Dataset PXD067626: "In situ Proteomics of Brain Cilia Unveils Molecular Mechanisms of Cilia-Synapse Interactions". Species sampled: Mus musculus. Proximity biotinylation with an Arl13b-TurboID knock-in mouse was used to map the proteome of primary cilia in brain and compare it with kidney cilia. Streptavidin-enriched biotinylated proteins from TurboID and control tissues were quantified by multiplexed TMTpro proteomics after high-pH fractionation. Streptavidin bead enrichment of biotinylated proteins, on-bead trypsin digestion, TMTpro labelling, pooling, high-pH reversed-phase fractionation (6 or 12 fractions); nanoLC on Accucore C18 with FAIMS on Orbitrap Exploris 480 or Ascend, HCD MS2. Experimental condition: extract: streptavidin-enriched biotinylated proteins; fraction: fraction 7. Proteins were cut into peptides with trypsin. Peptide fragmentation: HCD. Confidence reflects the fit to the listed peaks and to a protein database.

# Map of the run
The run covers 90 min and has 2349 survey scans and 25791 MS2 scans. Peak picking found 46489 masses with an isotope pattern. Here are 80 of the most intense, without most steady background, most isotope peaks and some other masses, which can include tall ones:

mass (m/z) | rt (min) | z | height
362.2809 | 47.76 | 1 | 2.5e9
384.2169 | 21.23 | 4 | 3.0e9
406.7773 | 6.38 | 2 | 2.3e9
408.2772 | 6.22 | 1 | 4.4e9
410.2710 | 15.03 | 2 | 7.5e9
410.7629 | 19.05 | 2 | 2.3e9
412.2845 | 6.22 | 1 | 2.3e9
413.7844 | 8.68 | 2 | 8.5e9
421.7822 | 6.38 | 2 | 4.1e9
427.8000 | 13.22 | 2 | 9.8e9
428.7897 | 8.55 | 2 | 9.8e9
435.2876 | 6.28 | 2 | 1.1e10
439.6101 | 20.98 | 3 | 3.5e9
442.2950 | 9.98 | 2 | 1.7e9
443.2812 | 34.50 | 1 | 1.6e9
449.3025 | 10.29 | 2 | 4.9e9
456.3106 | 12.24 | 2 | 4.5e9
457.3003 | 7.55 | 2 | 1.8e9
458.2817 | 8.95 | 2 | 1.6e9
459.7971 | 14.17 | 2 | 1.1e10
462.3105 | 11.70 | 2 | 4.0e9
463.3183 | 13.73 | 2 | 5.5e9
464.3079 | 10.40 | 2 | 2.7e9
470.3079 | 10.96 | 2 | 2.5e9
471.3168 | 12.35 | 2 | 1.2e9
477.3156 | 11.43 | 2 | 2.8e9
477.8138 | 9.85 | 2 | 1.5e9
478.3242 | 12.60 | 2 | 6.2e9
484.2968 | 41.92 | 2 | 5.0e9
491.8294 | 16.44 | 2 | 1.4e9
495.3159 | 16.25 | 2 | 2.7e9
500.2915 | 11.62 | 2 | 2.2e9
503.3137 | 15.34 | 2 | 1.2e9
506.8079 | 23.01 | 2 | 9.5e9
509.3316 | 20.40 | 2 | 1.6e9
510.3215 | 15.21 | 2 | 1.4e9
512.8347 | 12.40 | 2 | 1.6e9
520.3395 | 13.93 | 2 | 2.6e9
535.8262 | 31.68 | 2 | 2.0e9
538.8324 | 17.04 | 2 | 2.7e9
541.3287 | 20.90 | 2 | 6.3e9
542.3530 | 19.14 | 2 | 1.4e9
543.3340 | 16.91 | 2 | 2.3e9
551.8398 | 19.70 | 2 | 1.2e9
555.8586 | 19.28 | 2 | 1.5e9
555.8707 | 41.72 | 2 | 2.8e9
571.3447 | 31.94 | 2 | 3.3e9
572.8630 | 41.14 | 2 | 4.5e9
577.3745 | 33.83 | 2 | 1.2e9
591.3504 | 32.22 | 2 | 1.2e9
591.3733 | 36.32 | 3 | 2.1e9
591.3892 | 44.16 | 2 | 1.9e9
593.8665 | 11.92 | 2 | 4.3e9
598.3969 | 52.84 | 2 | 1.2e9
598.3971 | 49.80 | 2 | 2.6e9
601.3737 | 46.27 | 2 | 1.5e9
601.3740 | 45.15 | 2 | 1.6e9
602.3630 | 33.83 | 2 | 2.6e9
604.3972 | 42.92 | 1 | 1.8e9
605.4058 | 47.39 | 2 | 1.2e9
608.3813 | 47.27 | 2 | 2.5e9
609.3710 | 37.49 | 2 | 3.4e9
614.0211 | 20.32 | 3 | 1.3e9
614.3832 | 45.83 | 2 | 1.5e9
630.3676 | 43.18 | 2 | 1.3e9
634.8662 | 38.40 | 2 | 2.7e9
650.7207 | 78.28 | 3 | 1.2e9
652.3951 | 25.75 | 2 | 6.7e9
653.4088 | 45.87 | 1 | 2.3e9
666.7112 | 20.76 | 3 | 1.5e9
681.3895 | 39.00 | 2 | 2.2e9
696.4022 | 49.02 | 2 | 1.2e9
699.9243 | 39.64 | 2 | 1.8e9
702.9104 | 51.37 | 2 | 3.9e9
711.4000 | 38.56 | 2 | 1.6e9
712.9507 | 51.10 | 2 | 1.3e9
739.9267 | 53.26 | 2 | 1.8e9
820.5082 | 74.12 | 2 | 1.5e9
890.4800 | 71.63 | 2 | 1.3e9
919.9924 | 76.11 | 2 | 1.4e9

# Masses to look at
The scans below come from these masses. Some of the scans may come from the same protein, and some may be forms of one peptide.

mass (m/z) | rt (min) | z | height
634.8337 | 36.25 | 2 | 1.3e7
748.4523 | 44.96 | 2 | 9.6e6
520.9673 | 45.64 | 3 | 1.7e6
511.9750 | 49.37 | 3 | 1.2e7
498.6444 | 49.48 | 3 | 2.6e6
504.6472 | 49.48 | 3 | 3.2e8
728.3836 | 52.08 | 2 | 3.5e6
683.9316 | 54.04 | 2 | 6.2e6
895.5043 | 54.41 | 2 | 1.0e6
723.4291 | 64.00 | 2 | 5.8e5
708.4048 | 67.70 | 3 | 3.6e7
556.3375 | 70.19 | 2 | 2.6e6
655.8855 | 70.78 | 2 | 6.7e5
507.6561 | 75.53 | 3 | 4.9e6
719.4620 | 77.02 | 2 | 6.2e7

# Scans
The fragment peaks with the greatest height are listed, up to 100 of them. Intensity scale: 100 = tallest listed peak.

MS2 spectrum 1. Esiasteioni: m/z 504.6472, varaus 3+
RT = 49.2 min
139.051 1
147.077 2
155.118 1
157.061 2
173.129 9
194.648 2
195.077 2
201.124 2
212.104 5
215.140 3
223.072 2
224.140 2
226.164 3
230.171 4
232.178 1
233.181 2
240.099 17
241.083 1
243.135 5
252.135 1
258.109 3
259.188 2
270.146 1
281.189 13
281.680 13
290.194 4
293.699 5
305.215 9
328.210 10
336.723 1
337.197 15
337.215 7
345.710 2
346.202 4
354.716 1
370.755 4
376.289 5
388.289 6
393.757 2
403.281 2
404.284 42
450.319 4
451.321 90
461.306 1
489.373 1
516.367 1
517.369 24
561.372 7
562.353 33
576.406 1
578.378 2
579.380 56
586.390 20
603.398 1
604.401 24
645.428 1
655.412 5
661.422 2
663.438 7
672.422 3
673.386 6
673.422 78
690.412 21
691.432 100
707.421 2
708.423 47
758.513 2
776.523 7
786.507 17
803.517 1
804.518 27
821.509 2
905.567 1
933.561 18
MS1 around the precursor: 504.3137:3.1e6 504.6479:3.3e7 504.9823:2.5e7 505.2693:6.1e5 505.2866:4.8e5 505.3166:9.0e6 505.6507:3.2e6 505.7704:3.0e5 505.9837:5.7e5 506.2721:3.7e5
Proposed peptide: (tmtpro)-VISSIEQK(tmtpro) (80%); else (tmtpro)-VLSSIEQK(tmtpro) (20%)
Source protein: 14-3-3 protein beta/alpha (Ywhab, Q9CQV8) (or a close relative)
Fragment annotation for the first candidate:
451.321 y1+
226.164 y1++
579.380 y2+
290.194 y2++
708.423 y3+
354.716 y3++
821.509 y4+
404.284 b1+
517.369 b2+
604.401 b3+
691.432 b4+
804.518 b5+
933.561 b6+
561.372 y2-H2O+
562.353 y2-NH3+
281.680 y2-NH3++
690.412 y3-H2O+
345.710 y3-H2O++
346.202 y3-NH3++
586.390 b3-H2O+
673.422 b4-H2O+
786.507 b5-H2O+
376.289 a1+
489.373 a2+
576.406 a3+
663.438 a4+
776.523 a5+
905.567 a6+
173.129 internal IS-CO
201.124 internal IS
215.140 internal IE-CO
240.099 internal EQ-H2O
243.135 internal IE
258.109 internal EQ
305.215 intact tag

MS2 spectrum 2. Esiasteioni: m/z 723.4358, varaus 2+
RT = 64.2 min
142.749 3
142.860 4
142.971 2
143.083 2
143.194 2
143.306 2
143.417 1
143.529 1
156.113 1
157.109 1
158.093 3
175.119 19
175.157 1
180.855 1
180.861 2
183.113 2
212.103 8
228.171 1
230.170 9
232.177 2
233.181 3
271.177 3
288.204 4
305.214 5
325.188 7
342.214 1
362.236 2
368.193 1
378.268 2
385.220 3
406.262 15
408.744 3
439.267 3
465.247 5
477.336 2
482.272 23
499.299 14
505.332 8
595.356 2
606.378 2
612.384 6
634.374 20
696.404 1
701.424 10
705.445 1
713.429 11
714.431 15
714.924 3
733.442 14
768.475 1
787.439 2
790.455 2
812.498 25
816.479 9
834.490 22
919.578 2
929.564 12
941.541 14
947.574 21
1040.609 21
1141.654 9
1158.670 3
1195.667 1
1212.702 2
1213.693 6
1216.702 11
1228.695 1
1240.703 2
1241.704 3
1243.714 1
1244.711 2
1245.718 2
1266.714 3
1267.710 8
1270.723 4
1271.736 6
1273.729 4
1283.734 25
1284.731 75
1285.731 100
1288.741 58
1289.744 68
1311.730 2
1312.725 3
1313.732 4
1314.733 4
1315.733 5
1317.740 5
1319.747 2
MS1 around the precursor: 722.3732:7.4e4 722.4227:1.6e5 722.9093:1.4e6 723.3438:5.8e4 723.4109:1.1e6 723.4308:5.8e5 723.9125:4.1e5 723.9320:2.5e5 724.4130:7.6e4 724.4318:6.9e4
Proposed peptide: (tmtpro)-TVEVTLPNLR (99%)
Source protein: Reticulon-3 (Rtn3, Q9ES97)
Fragment annotation:
175.119 y1+
288.204 y2+
499.299 y4+
612.384 y5+
713.429 y6+
812.498 y7+
941.541 y8+
1040.609 y9+
406.262 b1+
505.332 b2+
634.374 b3+
733.442 b4+
834.490 b5+
947.574 b6+
1158.670 b8+
157.109 y1-H2O+
158.093 y1-NH3+
271.177 y2-NH3+
385.220 y3-NH3+
482.272 y4-NH3+
595.356 y5-NH3+
696.404 y6-NH3+
816.479 b5-H2O+
929.564 b6-H2O+
378.268 a1+
477.336 a2+
606.378 a3+
705.445 a4+
919.578 a6+
714.431 precursor-H2O++
714.924 precursor-NH3++
325.188 internal LPN
305.214 intact tag

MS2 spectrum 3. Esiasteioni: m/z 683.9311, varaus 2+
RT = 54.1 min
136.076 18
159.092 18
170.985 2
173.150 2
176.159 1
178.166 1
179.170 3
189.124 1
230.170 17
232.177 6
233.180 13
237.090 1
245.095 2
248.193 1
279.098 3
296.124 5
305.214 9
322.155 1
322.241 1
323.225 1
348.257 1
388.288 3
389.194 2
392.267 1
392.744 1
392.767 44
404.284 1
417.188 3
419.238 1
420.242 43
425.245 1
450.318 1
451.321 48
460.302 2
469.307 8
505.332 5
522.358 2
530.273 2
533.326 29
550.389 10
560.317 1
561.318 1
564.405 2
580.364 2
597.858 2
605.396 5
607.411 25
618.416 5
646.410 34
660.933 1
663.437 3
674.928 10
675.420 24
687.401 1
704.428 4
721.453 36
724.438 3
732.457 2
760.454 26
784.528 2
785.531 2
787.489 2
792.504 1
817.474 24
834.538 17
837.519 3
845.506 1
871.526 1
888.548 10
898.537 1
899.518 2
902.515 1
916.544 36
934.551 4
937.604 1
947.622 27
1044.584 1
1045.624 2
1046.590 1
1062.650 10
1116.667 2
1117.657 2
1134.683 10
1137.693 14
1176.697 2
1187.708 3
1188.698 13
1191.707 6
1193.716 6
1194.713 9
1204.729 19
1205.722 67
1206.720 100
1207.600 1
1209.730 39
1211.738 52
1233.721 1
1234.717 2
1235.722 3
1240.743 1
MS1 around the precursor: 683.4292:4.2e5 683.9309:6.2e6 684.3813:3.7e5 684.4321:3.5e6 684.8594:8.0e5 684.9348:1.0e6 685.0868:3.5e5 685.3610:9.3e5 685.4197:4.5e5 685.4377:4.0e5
Proposed peptide: (tmtpro)-DLLNGVK(tmtpro) (99%)
Source protein: CCA tRNA nucleotidyltransferase 1, mitochondrial (Trnt1, Q8K1J6)
Fragment annotation:
451.321 y1+
550.389 y2+
607.411 y3+
721.453 y4+
834.538 y5+
947.622 y6+
420.242 b1+
533.326 b2+
646.410 b3+
760.454 b4+
817.474 b5+
916.544 b6+
704.428 y4-NH3+
898.537 b6-H2O+
899.518 b6-NH3+
505.332 a2+
618.416 a3+
732.457 a4+
888.548 a6+
674.928 precursor-H2O++
675.420 precursor-NH3++
305.214 intact tag

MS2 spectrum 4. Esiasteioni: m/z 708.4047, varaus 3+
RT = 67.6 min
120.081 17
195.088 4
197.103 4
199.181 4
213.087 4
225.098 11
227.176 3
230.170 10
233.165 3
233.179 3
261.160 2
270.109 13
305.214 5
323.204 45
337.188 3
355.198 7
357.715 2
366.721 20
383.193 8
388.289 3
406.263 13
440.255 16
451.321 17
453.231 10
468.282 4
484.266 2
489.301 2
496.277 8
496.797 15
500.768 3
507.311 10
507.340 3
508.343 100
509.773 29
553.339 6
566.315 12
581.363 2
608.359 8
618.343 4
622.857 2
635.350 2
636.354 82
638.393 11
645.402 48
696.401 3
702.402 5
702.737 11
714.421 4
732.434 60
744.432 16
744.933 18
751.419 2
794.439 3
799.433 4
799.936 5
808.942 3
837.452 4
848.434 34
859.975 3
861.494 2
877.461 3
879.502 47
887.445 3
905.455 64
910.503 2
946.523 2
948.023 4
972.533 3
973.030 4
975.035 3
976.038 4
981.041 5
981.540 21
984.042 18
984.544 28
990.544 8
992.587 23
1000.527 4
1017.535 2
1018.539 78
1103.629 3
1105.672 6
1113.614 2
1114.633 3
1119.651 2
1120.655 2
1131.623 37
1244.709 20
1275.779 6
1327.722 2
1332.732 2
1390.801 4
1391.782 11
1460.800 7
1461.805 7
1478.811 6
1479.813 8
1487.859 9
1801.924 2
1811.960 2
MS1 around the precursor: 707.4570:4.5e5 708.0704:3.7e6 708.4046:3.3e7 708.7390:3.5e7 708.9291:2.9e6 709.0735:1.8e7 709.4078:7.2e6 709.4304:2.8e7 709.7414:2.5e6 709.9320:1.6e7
Proposed peptide: (tmtpro)-TTEPNGLILFSHGK(tmtpro) isolated at M+1 (90%)
Fragment annotation:
451.321 y1+
508.343 y2+
645.402 y3+
323.204 y3++
732.434 y4+
366.721 y4++
879.502 y5+
440.255 y5++
992.587 y6+
496.797 y6++
1105.672 y7+
553.339 y7++
1275.779 y9+
638.393 y9++
406.263 b1+
507.311 b2+
636.354 b3+
1390.801 b10+
714.421 y4-H2O+
357.715 y4-H2O++
861.494 y5-H2O+
489.301 b2-H2O+
618.343 b3-H2O+
887.445 b6-NH3+
1000.527 b7-NH3+
1113.614 b8-NH3+
1460.800 b11-NH3+
799.433 b12-NH3++
608.359 a3+
702.402 precursor-NH3+++
195.088 internal HG
197.103 internal SH-CO
199.181 internal LI-CO
225.098 internal SH
227.176 internal LI
233.165 internal LF-CO
261.160 internal LF
120.081 immonium F
305.214 intact tag
702.737 precursor-NH3+++ 13C
799.936 b12-NH3++ 13C
1461.805 b11-NH3+ 13C

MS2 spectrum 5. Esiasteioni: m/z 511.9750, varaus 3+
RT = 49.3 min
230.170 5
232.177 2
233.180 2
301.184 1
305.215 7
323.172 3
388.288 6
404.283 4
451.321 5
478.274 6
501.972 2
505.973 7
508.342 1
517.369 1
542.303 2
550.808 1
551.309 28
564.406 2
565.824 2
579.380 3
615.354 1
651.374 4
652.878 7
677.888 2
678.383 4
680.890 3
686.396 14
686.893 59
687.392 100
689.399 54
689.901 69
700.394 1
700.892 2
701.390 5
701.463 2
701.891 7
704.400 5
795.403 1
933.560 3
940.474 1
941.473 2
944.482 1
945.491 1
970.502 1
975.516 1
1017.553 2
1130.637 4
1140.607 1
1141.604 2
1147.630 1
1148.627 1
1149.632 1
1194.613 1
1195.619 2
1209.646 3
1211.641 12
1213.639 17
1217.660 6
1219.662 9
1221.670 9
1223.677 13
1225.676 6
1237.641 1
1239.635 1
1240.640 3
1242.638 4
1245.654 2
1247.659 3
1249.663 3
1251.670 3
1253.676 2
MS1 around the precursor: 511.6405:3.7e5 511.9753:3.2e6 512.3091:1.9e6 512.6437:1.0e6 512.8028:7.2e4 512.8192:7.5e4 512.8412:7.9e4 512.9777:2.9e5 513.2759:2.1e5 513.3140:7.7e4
Proposed peptide: not identified

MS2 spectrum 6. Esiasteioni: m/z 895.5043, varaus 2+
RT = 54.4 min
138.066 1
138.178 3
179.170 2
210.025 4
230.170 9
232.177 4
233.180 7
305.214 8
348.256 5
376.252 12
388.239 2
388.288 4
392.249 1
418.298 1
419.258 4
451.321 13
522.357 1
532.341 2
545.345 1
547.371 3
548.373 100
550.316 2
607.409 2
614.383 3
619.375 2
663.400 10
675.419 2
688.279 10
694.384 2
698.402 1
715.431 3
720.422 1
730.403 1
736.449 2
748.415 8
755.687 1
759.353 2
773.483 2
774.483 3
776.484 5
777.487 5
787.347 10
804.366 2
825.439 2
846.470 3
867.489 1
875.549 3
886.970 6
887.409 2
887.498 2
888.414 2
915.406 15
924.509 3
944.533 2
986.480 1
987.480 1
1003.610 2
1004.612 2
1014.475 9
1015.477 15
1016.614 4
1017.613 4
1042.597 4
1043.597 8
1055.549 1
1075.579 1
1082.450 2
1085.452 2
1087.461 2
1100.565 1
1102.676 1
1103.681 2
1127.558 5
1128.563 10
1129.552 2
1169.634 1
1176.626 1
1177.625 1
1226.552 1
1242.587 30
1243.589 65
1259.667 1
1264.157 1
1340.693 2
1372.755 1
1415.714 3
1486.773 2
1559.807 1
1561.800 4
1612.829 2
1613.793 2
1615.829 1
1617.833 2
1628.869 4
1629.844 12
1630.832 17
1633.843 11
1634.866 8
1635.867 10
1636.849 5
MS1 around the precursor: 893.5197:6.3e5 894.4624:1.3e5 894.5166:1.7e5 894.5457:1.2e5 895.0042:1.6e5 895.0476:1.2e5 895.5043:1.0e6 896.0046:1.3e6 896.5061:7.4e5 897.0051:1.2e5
Proposed peptide: (tmtpro)-NLSEPVMTYK(tmtpro) (90%)
Source protein: Oligophrenin-1 (Ophn1, Q99J31)
Fragment annotation:
451.321 y1+
614.383 y2+
715.431 y3+
846.470 y4+
1042.597 y6+
419.258 b1+
532.341 b2+
619.375 b3+
748.415 b4+
944.533 b6+
1075.579 b7+
1176.626 b8+
698.402 y3-NH3+
730.403 b4-H2O+
720.422 a4+
305.214 intact tag
1177.625 b8+ 13C

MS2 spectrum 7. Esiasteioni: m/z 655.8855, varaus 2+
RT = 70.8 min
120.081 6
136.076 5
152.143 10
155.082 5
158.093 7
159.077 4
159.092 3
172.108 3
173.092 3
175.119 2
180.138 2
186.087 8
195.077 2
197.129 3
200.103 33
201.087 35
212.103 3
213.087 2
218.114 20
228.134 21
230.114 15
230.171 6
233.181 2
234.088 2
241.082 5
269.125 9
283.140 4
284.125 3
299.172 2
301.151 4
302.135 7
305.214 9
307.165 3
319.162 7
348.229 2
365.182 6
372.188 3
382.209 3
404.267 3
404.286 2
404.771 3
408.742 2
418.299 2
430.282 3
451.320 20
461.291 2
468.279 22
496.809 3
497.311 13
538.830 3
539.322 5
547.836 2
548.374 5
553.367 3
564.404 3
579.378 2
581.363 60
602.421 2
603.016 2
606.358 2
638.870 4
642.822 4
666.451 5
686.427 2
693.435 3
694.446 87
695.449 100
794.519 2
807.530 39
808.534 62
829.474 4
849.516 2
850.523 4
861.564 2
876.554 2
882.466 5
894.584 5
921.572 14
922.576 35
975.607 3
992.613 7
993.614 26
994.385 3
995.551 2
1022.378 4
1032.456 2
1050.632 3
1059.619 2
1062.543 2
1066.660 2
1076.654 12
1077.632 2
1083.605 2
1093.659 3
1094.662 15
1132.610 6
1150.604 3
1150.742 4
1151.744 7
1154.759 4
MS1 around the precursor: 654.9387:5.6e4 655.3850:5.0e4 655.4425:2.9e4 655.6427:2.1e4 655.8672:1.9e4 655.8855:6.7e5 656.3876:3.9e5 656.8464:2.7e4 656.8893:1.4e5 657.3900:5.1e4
Proposed peptide: (tmtpro)-YLILNATQA (99%)
Source protein: 14-3-3 protein beta/alpha (Ywhab, Q9CQV8)
Fragment annotation:
218.114 y2+
319.162 y3+
468.279 b1+
581.363 b2+
694.446 b3+
807.530 b4+
921.572 b5+
992.613 b6+
1093.659 b7+
200.103 y2-H2O+
201.087 y2-NH3+
301.151 y3-H2O+
302.135 y3-NH3+
372.188 y4-H2O+
553.367 a2+
666.451 a3+
299.172 internal LNA
136.076 immonium Y
305.214 intact tag

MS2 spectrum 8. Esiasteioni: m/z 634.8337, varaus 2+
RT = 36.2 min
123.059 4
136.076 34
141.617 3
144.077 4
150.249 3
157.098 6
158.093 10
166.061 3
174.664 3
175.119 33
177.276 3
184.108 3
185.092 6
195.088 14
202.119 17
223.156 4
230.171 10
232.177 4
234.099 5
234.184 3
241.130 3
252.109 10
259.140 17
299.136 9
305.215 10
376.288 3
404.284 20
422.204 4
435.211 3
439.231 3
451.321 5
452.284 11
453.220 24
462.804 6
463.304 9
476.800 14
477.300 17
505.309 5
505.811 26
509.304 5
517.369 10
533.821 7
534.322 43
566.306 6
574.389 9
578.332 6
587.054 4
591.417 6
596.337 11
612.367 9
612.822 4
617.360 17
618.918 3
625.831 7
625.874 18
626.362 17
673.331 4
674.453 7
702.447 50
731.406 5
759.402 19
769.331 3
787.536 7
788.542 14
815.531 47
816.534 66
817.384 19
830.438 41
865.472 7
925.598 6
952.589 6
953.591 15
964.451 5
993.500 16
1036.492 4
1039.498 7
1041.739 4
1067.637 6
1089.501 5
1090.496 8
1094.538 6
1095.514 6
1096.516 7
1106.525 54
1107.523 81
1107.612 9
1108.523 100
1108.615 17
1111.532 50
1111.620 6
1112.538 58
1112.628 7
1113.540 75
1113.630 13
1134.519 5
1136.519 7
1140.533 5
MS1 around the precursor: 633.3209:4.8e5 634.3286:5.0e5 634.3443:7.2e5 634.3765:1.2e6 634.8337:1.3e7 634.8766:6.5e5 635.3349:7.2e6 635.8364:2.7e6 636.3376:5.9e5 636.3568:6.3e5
Proposed peptide: (tmtpro)-FGSYAYTR (99%)
Source protein: Gamma-aminobutyric acid receptor subunit alpha-1 (Gabra1, P62812)
Fragment annotation:
175.119 y1+
439.231 y3+
673.331 y5+
817.384 y7+
452.284 b1+
509.304 b2+
596.337 b3+
759.402 b4+
830.438 b5+
993.500 b6+
158.093 y1-NH3+
259.140 y2-NH3+
422.204 y3-NH3+
578.332 b3-H2O+
731.406 a4+
625.831 precursor-H2O++
136.076 immonium Y
305.215 intact tag

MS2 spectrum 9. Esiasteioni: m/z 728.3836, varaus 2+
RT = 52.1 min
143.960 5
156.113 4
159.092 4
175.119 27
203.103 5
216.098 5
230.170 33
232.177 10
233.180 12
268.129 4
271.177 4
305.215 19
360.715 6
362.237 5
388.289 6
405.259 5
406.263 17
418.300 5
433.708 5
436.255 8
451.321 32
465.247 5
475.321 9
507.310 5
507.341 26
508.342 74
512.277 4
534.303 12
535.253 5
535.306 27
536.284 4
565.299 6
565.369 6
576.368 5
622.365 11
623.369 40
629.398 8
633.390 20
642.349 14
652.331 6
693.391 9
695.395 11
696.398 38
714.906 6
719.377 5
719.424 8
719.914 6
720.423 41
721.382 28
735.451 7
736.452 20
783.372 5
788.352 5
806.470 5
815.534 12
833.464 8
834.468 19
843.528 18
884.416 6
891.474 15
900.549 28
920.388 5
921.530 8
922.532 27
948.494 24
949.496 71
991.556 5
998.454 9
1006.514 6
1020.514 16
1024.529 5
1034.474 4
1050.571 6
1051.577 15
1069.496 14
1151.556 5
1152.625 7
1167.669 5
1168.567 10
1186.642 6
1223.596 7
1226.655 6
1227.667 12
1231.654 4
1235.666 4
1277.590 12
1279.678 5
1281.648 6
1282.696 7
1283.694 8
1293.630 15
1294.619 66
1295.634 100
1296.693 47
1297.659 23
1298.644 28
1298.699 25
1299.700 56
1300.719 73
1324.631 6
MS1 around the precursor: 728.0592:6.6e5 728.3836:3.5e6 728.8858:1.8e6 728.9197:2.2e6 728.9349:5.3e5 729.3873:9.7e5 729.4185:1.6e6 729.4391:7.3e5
Proposed peptide: (tmtpro)-MESMTNAVLR (90%)
Source protein: Alpha-ketoglutarate-dependent dioxygenase FTO (Fto, Q8BGW1)
Fragment annotation:
175.119 y1+
891.474 y8+
1020.514 y9+
436.255 b1+
565.299 b2+
652.331 b3+
783.372 b4+
884.416 b5+
998.454 b6+
1069.496 b7+
1168.567 b8+
1281.648 b9+
271.177 y2-NH3+
719.377 precursor-H2O++
305.215 intact tag
Likely co-fragmented peptide: (tmtpro)-TEWLDGK(tmtpro), charge 2, m/z 728.92; its peaks: y1+ 451.321, y2+ 508.342, b2+ 535.306, y3+ 623.369, b3+ 721.382, y4+ 736.452, b4+ 834.468, y5+ 922.532, b5+ 949.496, b6+ 1006.514, y6+ 1051.577

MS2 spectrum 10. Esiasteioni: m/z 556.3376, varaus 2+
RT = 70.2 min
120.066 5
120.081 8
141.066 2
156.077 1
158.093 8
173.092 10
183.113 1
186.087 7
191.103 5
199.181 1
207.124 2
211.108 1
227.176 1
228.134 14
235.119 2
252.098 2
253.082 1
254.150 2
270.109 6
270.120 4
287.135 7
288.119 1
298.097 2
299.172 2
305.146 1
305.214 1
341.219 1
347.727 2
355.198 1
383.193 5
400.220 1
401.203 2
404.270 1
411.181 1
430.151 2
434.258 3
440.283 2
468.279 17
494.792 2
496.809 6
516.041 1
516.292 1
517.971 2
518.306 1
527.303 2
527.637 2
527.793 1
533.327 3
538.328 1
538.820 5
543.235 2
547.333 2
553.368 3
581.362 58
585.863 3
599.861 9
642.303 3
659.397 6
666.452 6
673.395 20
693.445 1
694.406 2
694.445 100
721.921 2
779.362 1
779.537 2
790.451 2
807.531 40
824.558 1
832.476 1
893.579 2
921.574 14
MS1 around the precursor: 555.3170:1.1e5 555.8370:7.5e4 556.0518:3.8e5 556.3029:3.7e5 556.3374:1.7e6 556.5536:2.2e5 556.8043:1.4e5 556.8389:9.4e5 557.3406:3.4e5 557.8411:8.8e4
Compared with scan 7, this peptide measures about 199.10 Da lighter. The peaks in common include scan 7's b1+, b2+, b3+, b4+ and b5+. Shifted by that mass: scan 7's y3+ to 120.066 (y1+ here).
Proposed peptide: (tmtpro)-YLILNAT (99%)
Source protein: 14-3-3 protein beta/alpha (Ywhab, Q9CQV8)
Fragment annotation:
120.066 y1+
191.103 y2+
305.146 y3+
468.279 b1+
581.362 b2+
694.445 b3+
807.531 b4+
921.574 b5+
173.092 y2-H2O+
287.135 y3-H2O+
288.119 y3-NH3+
400.220 y4-H2O+
401.203 y4-NH3+
440.283 a1+
553.368 a2+
666.452 a3+
779.537 a4+
893.579 a5+
547.333 precursor-H2O++
158.093 internal NA-CO
186.087 internal NA
199.181 internal LI-CO
227.176 internal LI
228.134 internal LN
299.172 internal LNA
341.219 internal ILN
305.214 intact tag

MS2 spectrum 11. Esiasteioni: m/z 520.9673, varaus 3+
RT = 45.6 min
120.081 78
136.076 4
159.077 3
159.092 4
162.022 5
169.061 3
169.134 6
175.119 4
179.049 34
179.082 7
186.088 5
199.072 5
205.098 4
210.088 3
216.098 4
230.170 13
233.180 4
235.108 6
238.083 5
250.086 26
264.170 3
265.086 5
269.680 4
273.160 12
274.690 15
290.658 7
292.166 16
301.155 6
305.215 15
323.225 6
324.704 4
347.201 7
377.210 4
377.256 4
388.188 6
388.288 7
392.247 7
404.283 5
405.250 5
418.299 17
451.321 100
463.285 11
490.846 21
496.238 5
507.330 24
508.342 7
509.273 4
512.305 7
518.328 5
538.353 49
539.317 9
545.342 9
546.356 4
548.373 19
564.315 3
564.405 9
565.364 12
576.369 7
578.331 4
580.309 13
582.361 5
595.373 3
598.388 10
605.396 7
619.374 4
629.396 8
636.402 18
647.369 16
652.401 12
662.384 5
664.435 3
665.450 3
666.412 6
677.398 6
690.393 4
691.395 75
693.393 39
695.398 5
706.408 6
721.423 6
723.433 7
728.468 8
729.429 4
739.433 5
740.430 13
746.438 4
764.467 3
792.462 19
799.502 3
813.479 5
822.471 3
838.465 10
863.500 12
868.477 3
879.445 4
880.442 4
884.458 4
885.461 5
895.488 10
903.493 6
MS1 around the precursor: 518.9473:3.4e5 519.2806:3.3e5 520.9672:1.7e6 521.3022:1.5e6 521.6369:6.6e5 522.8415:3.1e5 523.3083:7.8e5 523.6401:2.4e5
Proposed peptide: (tmtpro)-SALDFGQSK(tmtpro) (99%)
Source protein: Reticulon-3 (Rtn3, Q9ES97)
Fragment annotation:
451.321 y1+
538.353 y2+
269.680 y2++
666.412 y3+
723.433 y4+
392.247 b1+
463.285 b2+
576.369 b3+
691.395 b4+
838.465 b5+
895.488 b6+
324.704 y3-H2O++
706.408 y4-NH3+
548.373 a3+
120.081 immonium F
305.215 intact tag

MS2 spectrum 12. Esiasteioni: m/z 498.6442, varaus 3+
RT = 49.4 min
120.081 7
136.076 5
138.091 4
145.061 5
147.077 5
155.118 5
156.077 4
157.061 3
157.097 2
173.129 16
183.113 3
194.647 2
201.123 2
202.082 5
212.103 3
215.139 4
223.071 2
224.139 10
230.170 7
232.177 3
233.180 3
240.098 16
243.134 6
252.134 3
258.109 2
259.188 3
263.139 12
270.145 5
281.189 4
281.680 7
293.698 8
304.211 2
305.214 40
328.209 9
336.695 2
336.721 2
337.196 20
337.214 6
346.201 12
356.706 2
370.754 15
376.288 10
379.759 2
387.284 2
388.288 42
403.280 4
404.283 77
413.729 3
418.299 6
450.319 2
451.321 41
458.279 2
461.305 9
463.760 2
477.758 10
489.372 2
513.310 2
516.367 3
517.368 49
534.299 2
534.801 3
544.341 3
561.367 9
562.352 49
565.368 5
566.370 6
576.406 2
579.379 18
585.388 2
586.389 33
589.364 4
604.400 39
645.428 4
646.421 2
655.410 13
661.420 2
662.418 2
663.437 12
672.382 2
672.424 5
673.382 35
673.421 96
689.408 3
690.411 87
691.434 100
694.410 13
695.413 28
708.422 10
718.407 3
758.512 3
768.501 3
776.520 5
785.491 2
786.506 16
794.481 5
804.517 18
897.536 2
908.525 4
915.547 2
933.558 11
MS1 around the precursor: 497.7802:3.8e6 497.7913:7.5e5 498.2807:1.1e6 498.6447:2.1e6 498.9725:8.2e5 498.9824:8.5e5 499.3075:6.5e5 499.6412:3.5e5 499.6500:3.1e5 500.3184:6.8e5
Proposed peptide: unknown

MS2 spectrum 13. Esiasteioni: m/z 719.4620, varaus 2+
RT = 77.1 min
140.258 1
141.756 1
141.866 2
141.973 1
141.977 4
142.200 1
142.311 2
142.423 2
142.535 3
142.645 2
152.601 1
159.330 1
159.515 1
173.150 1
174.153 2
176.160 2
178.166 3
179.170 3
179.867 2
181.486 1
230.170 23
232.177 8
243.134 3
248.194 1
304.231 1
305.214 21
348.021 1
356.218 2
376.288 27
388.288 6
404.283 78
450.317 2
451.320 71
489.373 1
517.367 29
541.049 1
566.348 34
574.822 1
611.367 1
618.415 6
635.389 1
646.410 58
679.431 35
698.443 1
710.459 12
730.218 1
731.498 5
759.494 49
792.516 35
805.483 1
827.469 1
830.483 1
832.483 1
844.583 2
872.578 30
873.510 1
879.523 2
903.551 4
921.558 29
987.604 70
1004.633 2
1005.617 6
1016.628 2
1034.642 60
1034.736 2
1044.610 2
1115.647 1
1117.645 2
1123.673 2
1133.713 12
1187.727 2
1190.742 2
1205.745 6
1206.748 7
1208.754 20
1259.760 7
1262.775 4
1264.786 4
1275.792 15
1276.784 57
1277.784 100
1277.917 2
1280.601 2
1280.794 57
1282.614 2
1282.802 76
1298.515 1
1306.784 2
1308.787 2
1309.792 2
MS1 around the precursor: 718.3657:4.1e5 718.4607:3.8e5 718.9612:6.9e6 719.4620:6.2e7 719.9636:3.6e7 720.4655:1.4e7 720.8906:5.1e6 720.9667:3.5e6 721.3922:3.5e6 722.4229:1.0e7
Proposed peptide: (tmtpro)-VLELLDK(tmtpro) (98%)
Source protein: 14-3-3 protein beta/alpha (Ywhab, Q9CQV8) (or a close relative)
Fragment annotation:
451.320 y1+
566.348 y2+
679.431 y3+
792.516 y4+
921.558 y5+
1034.642 y6+
404.283 b1+
517.367 b2+
646.410 b3+
759.494 b4+
872.578 b5+
987.604 b6+
903.551 y5-H2O+
1016.628 y6-H2O+
376.288 a1+
489.373 a2+
618.415 a3+
731.498 a4+
844.583 a5+
710.459 precursor-H2O++
243.134 internal LE
356.218 internal LEL
305.214 intact tag

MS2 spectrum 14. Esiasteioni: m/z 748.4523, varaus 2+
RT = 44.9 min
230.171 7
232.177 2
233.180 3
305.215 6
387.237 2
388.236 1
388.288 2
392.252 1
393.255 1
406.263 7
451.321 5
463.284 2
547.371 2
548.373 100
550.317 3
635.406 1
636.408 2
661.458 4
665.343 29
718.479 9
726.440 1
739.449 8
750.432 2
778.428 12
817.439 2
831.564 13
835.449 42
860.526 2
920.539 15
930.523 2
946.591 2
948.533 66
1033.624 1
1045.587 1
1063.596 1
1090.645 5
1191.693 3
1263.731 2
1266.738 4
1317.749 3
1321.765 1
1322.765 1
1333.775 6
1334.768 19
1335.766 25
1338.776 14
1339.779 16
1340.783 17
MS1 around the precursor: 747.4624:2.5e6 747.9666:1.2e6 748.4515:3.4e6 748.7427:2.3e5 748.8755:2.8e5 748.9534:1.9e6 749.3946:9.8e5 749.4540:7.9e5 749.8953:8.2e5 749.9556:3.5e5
Proposed peptide: (tmtpro)-TGSDLGIPK(tmtpro) (99%)
Source protein: Reticulon-3 (Rtn3, Q9ES97)
Fragment annotation:
451.321 y1+
548.373 y2+
661.458 y3+
718.479 y4+
831.564 y5+
946.591 y6+
1033.624 y7+
1090.645 y8+
406.263 b1+
463.284 b2+
550.317 b3+
665.343 b4+
778.428 b5+
835.449 b6+
948.533 b7+
1045.587 b8+
817.439 b6-H2O+
930.523 b7-H2O+
750.432 a5+
920.539 a7+
739.449 precursor-H2O++
305.215 intact tag

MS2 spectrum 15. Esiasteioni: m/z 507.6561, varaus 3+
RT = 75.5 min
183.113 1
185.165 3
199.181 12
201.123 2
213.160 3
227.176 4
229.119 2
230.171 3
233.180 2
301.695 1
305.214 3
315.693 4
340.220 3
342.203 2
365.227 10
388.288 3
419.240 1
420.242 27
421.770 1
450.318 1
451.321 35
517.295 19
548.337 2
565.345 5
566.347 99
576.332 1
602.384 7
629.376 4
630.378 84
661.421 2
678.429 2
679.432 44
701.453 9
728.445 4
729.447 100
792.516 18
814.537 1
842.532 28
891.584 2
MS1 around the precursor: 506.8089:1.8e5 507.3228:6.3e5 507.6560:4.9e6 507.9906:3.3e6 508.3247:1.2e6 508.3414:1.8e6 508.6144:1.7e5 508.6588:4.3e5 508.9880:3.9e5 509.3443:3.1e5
Proposed peptide: (tmtpro)-DPLVLLDK(tmtpro) (99%)
Source protein: Reticulon-3 (Rtn3, Q9ES97)
Fragment annotation:
451.321 y1+
566.347 y2+
679.432 y3+
340.220 y3++
792.516 y4+
891.584 y5+
420.242 b1+
517.295 b2+
630.378 b3+
729.447 b4+
842.532 b5+
548.337 y2-H2O+
661.421 y3-H2O+
602.384 a3+
701.453 a4+
814.537 a5+
185.165 internal LV-CO
199.181 internal LL-CO
201.123 internal LD-CO
213.160 internal LV
227.176 internal LL
229.119 internal LD
342.203 internal LLD
305.214 intact tag

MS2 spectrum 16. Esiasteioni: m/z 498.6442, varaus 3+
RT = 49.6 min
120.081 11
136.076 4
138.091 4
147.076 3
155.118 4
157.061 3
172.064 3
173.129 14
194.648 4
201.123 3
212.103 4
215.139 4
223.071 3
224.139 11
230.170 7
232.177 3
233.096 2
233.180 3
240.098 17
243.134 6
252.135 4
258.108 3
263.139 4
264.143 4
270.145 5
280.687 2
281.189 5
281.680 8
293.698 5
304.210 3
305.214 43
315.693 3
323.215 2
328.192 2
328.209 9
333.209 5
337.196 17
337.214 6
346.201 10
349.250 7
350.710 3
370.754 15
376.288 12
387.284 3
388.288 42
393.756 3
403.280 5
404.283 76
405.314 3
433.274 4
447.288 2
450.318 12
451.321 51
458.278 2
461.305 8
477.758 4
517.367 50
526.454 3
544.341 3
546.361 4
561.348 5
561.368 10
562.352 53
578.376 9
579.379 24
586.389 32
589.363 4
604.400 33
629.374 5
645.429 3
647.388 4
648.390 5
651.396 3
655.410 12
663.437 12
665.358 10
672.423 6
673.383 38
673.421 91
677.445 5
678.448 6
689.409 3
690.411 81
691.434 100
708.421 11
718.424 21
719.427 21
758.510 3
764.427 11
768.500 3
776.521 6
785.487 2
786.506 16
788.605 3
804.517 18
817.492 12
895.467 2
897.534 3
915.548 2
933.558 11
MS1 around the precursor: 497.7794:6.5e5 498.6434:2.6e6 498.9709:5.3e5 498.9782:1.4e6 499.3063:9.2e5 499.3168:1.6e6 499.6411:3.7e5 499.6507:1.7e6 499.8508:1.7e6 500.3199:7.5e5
Proposed peptide: no reliable match

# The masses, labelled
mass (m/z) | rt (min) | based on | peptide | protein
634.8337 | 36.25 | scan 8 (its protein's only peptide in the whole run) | (tmtpro)-FGSYAYTR | Gabra1 (rests on one peptide)
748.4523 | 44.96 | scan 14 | (tmtpro)-TGSDLGIPK(tmtpro) | Rtn3
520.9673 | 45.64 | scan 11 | (tmtpro)-SALDFGQSK(tmtpro) | Rtn3
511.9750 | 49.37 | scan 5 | unknown | -
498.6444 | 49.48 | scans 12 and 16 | unknown | -
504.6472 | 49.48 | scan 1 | (tmtpro)-VISSIEQK(tmtpro) (I or L uncertain) | Ywhab (or a close relative)
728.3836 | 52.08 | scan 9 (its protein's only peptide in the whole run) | (tmtpro)-MESMTNAVLR | Fto (rests on one peptide)
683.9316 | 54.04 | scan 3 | (tmtpro)-DLLNGVK(tmtpro) | Trnt1
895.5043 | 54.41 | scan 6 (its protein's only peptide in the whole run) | (tmtpro)-NLSEPVMTYK(tmtpro) | Ophn1 (rests on one peptide)
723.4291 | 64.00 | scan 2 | (tmtpro)-TVEVTLPNLR | Rtn3
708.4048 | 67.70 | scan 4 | (tmtpro)-TTEPNGLILFSHGK(tmtpro) isolated at M+1 | -
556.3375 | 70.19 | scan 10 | (tmtpro)-YLILNAT | Ywhab
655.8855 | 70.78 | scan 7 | (tmtpro)-YLILNATQA | Ywhab
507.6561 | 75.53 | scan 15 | (tmtpro)-DPLVLLDK(tmtpro) | Rtn3
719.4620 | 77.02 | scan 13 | (tmtpro)-VLELLDK(tmtpro) | Ywhab (or a close relative)

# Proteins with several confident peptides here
- Scans 1, 7, 10 and 13: 4 peptides of 14-3-3 protein beta/alpha (Ywhab, Q9CQV8). These scans cover residues 63-70 and 99-114 of its 246 residues. 2 of the peptides could also come from a close relative.
- Scans 2, 11, 14 and 15: 4 peptides of Reticulon-3 (Rtn3, Q9ES97). These scans cover residues 120-127, 199-207, 442-451 and 732-740 of its 964 residues.